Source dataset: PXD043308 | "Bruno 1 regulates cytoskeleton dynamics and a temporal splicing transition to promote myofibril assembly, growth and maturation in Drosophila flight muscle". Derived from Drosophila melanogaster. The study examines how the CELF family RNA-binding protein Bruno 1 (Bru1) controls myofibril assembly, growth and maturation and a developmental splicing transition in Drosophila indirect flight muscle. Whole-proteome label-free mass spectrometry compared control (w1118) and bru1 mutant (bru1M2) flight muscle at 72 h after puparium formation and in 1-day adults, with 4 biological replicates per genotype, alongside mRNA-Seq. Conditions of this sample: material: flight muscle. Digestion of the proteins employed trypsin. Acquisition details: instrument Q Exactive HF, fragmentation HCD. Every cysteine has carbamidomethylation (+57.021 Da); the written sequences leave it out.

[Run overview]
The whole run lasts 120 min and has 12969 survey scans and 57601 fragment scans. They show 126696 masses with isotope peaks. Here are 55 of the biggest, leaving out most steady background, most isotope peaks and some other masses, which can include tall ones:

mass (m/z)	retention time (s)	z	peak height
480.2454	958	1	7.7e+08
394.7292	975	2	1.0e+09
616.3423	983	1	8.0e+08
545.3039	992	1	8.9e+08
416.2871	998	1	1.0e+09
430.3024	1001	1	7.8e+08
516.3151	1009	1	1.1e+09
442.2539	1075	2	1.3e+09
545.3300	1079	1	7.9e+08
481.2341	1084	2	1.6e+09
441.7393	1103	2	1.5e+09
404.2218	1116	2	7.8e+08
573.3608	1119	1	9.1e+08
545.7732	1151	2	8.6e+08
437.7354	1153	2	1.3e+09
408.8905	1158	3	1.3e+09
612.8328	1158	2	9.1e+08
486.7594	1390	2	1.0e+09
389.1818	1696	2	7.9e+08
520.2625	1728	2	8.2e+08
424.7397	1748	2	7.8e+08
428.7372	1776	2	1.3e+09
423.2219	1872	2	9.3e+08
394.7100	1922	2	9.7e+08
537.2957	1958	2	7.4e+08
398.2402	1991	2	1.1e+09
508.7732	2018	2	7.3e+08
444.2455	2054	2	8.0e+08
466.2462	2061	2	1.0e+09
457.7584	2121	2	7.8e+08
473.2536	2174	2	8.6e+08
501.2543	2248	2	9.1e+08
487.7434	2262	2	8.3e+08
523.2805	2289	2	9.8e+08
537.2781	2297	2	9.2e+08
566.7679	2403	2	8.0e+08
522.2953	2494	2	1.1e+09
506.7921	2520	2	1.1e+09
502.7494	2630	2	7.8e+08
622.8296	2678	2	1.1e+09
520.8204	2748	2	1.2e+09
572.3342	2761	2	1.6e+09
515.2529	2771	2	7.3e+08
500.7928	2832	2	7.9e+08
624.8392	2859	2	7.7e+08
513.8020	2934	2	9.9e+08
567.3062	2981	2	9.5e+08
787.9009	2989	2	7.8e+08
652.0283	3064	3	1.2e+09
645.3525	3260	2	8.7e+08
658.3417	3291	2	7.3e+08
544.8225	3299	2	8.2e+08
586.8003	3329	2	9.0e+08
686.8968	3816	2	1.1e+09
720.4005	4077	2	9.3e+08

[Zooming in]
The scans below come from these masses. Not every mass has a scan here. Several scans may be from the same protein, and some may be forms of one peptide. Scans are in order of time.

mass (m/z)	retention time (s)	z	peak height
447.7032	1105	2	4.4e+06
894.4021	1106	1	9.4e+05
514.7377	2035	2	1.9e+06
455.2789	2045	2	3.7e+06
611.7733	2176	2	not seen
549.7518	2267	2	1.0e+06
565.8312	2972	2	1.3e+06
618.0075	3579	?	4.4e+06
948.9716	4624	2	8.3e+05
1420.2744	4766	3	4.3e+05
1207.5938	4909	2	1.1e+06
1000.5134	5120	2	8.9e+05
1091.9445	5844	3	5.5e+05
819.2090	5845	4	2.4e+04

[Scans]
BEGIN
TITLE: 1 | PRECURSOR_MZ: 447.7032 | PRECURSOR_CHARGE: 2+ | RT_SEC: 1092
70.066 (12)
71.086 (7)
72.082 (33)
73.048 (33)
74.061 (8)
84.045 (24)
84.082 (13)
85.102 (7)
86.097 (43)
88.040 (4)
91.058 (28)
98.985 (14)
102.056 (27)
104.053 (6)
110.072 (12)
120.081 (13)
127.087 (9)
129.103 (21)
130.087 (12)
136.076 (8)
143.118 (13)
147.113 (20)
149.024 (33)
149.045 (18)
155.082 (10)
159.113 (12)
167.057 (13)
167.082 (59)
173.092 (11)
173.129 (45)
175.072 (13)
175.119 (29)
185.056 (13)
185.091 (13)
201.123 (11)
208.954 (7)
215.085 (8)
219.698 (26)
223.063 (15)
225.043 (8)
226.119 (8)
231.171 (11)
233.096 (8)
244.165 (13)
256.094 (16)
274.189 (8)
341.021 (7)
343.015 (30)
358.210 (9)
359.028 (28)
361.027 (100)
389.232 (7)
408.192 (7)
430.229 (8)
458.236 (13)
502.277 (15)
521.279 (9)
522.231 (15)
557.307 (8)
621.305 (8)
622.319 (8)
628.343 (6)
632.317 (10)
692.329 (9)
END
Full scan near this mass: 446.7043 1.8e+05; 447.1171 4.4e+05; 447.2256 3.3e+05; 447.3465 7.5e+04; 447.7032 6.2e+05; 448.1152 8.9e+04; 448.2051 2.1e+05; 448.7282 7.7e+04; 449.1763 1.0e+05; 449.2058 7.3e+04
Ion assignments: 175.12 y1, 522.23 y4, 621.31 y5, 692.33 y6, 458.24 y4-CH4SO, 557.31 y5-CH4SO, 628.34 y6-CH4SO, 185.06 b2-H2O, 256.09 b3-H2O, 88.04 a1, 175.07 a2, 72.08 V immonium, 84.05 E-H2O immonium, 102.06 E immonium, 104.05 M immonium
Potential peptides:
1) DSAVEAM(ox)R 90%
From: Syncrip, isoform J (Syp, A0A0B4KHT5)

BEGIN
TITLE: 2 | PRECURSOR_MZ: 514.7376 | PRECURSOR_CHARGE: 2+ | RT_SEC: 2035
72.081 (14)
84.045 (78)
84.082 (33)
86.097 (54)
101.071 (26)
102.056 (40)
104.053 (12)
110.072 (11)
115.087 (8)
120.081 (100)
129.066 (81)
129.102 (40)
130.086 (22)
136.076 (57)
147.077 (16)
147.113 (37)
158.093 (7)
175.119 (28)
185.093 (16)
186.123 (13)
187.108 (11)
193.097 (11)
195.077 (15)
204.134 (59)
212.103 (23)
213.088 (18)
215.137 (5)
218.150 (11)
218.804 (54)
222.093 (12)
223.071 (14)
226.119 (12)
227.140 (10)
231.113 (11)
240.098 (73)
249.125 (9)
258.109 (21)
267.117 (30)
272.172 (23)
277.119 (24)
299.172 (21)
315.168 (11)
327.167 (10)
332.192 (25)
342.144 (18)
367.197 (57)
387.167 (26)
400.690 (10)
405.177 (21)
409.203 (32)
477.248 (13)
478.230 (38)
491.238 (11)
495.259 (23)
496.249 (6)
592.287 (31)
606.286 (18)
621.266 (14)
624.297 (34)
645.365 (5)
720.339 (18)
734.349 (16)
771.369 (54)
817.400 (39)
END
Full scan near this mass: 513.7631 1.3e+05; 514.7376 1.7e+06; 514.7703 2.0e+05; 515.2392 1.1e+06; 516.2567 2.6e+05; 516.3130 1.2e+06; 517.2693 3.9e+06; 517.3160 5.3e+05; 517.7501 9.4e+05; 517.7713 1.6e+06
Ion assignments: 147.11 y1, 204.13 y2, 367.20 y3, 495.26 y4, 624.30 y5, 771.37 y6, 258.11 b2, 405.18 b3, 129.10 y1-H2O, 130.09 y1-NH3, 186.12 y2-H2O, 187.11 y2-NH3, 477.25 y4-H2O, 478.23 y4-NH3, 606.29 y5-H2O, 240.10 b2-H2O, 387.17 b3-H2O, 102.06 a1, 249.13 internal FE-CO, 277.12 internal FE, 84.05 E-H2O immonium, 84.08 K-NH3 immonium, 101.07 Q immonium, 120.08 F immonium, 136.08 Y immonium
Potential peptides:
1) EQFEQYGK 99%
From: Syncrip, isoform J (Syp, A0A0B4KHT5)

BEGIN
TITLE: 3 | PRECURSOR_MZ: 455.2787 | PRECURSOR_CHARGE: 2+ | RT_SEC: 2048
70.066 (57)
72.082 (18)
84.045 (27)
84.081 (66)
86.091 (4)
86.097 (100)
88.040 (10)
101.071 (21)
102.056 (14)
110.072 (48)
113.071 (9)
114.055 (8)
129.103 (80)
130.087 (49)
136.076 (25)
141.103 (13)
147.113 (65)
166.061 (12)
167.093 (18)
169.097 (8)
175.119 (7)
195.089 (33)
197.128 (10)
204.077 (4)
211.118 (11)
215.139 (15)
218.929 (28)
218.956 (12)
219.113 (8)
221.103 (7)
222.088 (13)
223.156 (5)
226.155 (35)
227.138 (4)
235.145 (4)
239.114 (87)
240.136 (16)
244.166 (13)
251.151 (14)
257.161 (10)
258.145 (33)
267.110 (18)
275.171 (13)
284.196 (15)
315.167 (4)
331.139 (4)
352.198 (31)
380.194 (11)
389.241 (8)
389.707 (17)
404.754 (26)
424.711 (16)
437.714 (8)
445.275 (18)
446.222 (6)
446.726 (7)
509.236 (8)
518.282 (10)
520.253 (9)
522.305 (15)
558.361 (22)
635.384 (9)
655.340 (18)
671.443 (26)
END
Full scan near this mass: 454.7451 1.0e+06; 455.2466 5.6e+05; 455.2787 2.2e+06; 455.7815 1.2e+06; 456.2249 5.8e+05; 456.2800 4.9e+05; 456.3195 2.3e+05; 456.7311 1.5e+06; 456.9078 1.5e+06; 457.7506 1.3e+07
Ion assignments: 147.11 y1, 275.17 y2, 445.28 y4, 558.36 y5, 671.44 y6, 404.75 y7²⁺, 239.11 b2, 352.20 b3, 522.31 b5, 635.38 b6, 129.10 y1-H2O, 130.09 y1-NH3, 257.16 y2-H2O, 258.15 y2-NH3, 221.10 b2-H2O, 211.12 a2, 223.16 internal HL-CO, 251.15 internal HL, 284.20 internal LLG, 84.05 Q-NH3 immonium, 84.08 K-NH3 immonium, 86.10 L/I immonium, 101.07 Q immonium, 110.07 H immonium
Potential peptides:
1) THLLGLQK 99%
From: Leukotriene A(4) hydrolase (pepCG10602, Q9VJ39)

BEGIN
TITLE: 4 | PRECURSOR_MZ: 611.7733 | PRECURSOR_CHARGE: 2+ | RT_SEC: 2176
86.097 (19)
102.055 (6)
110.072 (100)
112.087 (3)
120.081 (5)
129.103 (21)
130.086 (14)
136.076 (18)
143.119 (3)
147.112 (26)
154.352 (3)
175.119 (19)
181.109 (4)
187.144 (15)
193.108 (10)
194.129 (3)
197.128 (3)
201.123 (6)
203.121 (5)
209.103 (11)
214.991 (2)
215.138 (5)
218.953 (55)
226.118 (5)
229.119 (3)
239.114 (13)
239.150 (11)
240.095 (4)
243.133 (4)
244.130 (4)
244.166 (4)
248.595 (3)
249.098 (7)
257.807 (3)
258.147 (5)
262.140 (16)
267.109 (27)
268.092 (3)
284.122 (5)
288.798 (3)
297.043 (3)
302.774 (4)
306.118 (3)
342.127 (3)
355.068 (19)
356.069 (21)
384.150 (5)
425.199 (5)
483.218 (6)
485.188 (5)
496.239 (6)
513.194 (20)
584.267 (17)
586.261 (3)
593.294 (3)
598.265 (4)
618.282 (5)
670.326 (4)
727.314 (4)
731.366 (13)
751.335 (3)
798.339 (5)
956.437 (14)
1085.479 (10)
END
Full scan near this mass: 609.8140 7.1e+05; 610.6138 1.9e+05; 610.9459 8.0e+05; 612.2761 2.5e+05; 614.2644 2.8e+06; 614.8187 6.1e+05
Ion assignments: 147.11 y1, 262.14 y2, 425.20 y3, 496.24 y4, 956.44 y8, 1085.48 y9, 267.11 b2, 598.27 b5, 727.31 b6, 798.34 b7, 129.10 y1-H2O, 130.09 y1-NH3, 244.13 y2-H2O, 249.10 b2-H2O, 239.11 a2, 215.14 internal IE-CO, 243.13 internal IE, 86.10 L/I immonium, 102.06 E immonium, 110.07 H immonium, 136.08 Y immonium
Potential peptides:
1) HESMIEAYDK 99%
From: dihydropyrimidinase (CRMP, D3YE81)

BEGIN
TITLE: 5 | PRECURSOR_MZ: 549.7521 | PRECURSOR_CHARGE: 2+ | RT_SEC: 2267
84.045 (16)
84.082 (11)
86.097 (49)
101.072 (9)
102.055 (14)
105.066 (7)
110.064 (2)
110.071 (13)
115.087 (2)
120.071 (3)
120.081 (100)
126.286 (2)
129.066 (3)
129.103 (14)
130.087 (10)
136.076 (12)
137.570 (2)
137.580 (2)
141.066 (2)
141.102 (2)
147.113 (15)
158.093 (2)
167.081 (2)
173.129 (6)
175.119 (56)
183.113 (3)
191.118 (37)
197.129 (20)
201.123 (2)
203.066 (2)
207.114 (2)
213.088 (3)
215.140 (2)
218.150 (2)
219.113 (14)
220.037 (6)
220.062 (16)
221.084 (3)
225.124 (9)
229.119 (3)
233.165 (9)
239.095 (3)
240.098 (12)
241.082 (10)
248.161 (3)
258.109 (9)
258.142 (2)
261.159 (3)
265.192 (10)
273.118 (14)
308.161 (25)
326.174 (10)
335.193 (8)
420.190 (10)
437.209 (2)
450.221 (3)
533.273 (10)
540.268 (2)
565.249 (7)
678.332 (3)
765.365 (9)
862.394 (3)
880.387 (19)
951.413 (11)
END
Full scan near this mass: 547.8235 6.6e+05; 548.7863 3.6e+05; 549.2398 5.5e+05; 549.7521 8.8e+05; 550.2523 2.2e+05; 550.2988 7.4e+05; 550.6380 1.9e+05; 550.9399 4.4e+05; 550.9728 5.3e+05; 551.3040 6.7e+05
Ion assignments: 147.11 y1, 248.16 y2, 335.19 y3, 450.22 y4, 565.25 y5, 678.33 y6, 765.37 y7, 880.39 y8, 219.11 b2, 129.10 y1-H2O, 130.09 y1-NH3, 191.12 a2, 173.13 internal SL-CO, 183.11 internal SL-H2O, 201.12 internal SL, 203.07 internal DS, 229.12 internal LD, 84.08 K-NH3 immonium, 86.10 L/I immonium, 120.08 F immonium
Potential peptides:
1) FADSLDDSTK 99%
From: Mesencephalic astrocyte-derived neurotrophic factor homolog (Manf, Q9XZ63)

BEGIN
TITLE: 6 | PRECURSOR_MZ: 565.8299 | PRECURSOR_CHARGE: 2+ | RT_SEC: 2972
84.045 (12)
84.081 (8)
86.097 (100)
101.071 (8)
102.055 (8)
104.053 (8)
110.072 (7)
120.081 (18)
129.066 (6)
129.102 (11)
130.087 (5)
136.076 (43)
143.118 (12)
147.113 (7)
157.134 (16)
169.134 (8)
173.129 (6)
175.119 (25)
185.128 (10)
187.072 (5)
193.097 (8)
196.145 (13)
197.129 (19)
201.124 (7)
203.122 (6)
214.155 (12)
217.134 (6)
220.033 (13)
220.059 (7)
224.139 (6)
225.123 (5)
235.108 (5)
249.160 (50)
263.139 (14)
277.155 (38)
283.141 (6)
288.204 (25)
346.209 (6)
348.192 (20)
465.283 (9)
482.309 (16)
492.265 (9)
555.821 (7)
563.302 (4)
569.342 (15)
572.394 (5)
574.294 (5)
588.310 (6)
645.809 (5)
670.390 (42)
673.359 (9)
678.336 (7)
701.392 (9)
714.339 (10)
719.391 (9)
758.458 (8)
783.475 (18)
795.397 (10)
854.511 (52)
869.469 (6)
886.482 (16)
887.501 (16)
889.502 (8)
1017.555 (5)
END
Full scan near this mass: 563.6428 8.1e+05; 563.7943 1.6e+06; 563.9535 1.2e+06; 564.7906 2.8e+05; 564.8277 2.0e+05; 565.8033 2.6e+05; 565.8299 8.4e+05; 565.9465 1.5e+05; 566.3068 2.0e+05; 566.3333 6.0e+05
Ion assignments: 175.12 y1, 288.20 y2, 482.31 y4, 569.34 y5, 670.39 y6, 783.48 y7, 854.51 y8, 277.16 b2, 348.19 b3, 465.28 y4-NH3, 249.16 a2, 157.13 internal AI-CO, 185.13 internal AI, 235.11 internal YA, 86.10 L/I immonium, 136.08 Y immonium
Potential peptides:
1) IYAITSPPIR 99%
From: dihydropyrimidinase (CRMP, D3YE81)

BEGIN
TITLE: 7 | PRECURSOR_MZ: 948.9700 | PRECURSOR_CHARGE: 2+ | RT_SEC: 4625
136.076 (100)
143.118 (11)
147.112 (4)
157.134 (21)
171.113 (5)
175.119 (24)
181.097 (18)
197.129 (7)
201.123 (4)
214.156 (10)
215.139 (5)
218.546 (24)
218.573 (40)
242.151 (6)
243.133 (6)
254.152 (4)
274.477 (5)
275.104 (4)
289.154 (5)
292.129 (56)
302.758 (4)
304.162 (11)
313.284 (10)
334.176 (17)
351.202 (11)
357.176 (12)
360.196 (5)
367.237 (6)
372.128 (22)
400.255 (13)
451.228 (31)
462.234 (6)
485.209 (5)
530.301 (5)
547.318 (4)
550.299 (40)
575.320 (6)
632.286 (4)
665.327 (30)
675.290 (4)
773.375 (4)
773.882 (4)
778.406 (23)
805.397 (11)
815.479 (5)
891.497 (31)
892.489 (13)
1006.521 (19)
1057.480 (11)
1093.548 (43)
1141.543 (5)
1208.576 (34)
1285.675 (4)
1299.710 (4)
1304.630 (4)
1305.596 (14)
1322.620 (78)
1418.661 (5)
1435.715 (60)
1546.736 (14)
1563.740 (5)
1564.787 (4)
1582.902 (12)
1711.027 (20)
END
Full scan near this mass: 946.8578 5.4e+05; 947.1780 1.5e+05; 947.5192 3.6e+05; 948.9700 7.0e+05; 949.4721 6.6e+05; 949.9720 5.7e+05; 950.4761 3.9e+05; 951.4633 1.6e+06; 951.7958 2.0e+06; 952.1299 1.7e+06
Ion assignments: 175.12 y1, 304.16 y2, 451.23 y3, 550.30 y4, 665.33 y5, 778.41 y6, 891.50 y7, 1006.52 y8, 1093.55 y9, 1208.58 y10, 1322.62 y11, 1435.72 y12, 1563.74 y13, 171.11 b2, 334.18 b3, 462.23 b4, 575.32 b5, 1304.63 y11-H2O, 1305.60 y11-NH3, 1418.66 y12-NH3, 1546.74 y13-NH3, 773.38 y13-H2O²⁺, 773.88 y13-NH3²⁺, 143.12 a2, 214.16 internal QL-CO, 242.15 internal QL, 292.13 internal YQ, 136.08 Y immonium
Potential peptides:
1) GLYQLNDSDLLDVFER 99%
From: dihydropyrimidinase (CRMP, D3YE81)

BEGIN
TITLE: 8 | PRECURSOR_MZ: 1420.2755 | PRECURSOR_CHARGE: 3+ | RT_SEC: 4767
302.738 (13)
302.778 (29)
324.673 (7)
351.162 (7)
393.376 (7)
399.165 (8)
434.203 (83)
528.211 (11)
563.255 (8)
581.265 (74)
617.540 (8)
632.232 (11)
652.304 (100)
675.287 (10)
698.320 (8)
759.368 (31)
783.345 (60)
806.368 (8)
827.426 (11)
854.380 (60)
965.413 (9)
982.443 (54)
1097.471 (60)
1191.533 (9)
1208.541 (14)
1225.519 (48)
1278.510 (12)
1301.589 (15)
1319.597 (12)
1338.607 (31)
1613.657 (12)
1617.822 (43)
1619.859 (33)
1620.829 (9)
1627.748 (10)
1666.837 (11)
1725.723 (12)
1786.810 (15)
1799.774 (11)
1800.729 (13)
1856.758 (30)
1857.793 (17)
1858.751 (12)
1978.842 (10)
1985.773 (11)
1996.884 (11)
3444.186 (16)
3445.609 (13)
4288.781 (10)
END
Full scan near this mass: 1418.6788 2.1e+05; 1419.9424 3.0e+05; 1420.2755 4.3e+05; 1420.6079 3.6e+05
Ion assignments: 434.20 y4, 581.27 y5, 652.30 y6, 783.35 y7, 854.38 y8, 982.44 y9, 1097.47 y10, 1225.52 y11, 1338.61 y12, 1613.66 y14, 1856.76 y17, 1725.72 y30²⁺, 806.37 b7, 1301.59 b11, 1786.81 b15, 563.26 y5-H2O, 965.41 y9-NH3, 399.17 b4-H2O, 528.21 b5-H2O, 675.29 b6-H2O, 1191.53 b20-H2O²⁺
Potential peptides:
1) EGVMEFLLMNHPLDCPICDQGGECDLQDQAMAFGSDR isolated at M+3 90%
From: NADH-ubiquinone oxidoreductase 75 kDa subunit, mitochondrial (ND-75, Q94511)

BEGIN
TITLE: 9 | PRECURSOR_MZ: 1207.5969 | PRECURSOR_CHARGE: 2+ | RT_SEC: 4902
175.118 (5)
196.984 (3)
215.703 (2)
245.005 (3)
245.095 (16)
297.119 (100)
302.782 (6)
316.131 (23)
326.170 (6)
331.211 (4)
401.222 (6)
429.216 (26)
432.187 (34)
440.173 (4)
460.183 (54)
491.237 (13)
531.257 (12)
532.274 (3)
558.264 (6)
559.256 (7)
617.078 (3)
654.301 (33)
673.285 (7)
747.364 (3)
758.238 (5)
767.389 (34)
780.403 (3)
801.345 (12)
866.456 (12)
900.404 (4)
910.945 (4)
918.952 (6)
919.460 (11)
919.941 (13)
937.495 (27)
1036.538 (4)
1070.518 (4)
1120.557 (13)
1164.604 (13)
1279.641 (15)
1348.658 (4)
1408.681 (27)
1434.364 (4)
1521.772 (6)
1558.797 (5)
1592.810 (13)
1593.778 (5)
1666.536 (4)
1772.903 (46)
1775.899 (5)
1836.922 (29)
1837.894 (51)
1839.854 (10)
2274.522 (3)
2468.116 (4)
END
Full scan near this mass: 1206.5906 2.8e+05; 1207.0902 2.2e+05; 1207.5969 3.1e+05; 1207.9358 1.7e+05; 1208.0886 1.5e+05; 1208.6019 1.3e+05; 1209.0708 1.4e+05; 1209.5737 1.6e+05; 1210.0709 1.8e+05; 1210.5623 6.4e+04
Ion assignments: -
Potential peptides: no peptide assigned

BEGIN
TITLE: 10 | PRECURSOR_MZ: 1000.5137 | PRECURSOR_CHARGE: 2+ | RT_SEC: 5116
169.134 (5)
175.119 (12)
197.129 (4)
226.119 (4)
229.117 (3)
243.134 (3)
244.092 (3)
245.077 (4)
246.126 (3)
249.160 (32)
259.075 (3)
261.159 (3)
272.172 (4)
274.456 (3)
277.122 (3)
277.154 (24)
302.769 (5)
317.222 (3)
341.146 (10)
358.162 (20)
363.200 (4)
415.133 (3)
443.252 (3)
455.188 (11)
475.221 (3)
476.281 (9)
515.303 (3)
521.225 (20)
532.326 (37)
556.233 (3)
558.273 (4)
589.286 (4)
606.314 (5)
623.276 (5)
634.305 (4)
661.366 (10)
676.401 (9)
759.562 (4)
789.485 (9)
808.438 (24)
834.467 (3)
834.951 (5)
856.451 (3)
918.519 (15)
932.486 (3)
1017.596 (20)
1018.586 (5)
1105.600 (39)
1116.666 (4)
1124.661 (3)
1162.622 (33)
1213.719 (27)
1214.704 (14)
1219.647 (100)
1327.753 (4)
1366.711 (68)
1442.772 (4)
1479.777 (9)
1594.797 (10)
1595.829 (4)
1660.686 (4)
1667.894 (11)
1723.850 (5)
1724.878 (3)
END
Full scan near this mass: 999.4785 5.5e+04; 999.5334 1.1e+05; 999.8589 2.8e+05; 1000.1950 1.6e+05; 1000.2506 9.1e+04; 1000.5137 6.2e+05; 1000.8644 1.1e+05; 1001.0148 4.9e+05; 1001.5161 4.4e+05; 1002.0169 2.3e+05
Ion assignments: 175.12 y1, 532.33 y4, 661.37 y5, 808.44 y6, 1105.60 y9, 1162.62 y10, 1219.65 y11, 1366.71 y12, 1479.78 y13, 1594.80 y14, 1723.85 y15, 277.15 b2, 521.23 b4, 634.31 b5, 515.30 y4-NH3, 249.16 a2, 606.31 a5, 229.12 internal DL, 243.13 internal LE, 245.08 internal ED, 261.16 internal LF, 358.16 internal LED
Potential peptides:
1) YLEDLFGGPTVFEPFLR 99%
From: Leukotriene A(4) hydrolase (pepCG10602, Q9VJ39)

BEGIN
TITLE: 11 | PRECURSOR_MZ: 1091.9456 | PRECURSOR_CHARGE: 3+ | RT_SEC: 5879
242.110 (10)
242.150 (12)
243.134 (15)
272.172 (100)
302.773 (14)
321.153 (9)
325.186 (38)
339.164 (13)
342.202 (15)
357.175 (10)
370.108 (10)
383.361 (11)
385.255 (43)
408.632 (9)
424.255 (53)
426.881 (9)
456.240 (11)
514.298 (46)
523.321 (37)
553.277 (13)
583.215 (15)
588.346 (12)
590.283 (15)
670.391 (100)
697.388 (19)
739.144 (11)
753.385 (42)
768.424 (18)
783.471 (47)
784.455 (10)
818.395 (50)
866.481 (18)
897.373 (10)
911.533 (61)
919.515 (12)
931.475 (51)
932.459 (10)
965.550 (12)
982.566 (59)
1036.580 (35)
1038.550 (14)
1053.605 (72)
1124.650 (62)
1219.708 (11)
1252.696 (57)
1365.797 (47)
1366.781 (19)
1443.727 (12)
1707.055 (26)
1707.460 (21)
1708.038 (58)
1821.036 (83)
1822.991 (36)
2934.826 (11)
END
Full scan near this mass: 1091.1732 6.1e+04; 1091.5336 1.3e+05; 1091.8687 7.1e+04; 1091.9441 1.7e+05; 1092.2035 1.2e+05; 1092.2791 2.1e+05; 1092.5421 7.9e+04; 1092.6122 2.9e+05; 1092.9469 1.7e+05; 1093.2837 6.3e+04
Ion assignments: 272.17 y2, 385.26 y3, 514.30 y4, 670.39 y6, 783.47 y7, 911.53 y8, 982.57 y9, 1053.61 y10, 1124.65 y11, 1252.70 y12, 1365.80 y13, 1821.04 y18, 243.13 b2, 342.20 b3, 588.35 b5, 818.40 b7, 931.48 b8, 965.55 y9-NH3, 1036.58 y10-NH3, 1219.71 y24-H2O²⁺, 242.15 internal LQ, 325.19 internal PVQ, 357.18 internal PGTT, 424.26 internal PVQV, 523.32 internal PVQVV
Potential peptides:
1) IEVFVDDIPVQVVPGTTVLQAAAQIGVEIPR 99%
From: NADH-ubiquinone oxidoreductase 75 kDa subunit, mitochondrial (ND-75, Q94511)

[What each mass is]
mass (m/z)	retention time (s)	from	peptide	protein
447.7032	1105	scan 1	DSAVEAM(ox)R	Syp
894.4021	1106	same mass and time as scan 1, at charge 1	DSAVEAM(ox)R	Syp
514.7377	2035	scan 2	EQFEQYGK	Syp
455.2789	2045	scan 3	THLLGLQK	Leukotriene A(4) hydrolase (Q9VJ39)
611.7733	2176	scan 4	HESMIEAYDK	CRMP
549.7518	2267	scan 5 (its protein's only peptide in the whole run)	FADSLDDSTK	Manf (rests on one peptide)
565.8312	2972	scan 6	IYAITSPPIR	CRMP
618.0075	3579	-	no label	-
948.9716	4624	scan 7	GLYQLNDSDLLDVFER	CRMP
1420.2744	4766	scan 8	EGVMEFLLMNHPLDCPICDQGGECDLQDQAMAFGSDR isolated at M+3	ND-75
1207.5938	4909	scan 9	no label	-
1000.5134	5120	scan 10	YLEDLFGGPTVFEPFLR	Leukotriene A(4) hydrolase (Q9VJ39)
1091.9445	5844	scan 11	IEVFVDDIPVQVVPGTTVLQAAAQIGVEIPR	ND-75
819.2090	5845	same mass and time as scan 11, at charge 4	IEVFVDDIPVQVVPGTTVLQAAAQIGVEIPR	ND-75

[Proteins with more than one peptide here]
- Scans 1 and 2: 2 peptides of Syncrip, isoform J (Syp, A0A0B4KHT5). These scans cover residues 400-407 and 426-433 of its 761 residues.
- Scans 3 and 10: 2 peptides of Leukotriene A(4) hydrolase (pepCG10602, Q9VJ39). These scans cover residues 36-43 and 462-478 of its 684 residues.
- Scans 4, 6 and 7: 3 peptides of dihydropyrimidinase (CRMP, D3YE81). These scans cover residues 120-129, 179-194 and 303-312 of its 589 residues.
- Scans 8 and 11: 2 peptides of NADH-ubiquinone oxidoreductase 75 kDa subunit, mitochondrial (ND-75, Q94511). These scans cover residues 42-72 and 124-160 of its 731 residues.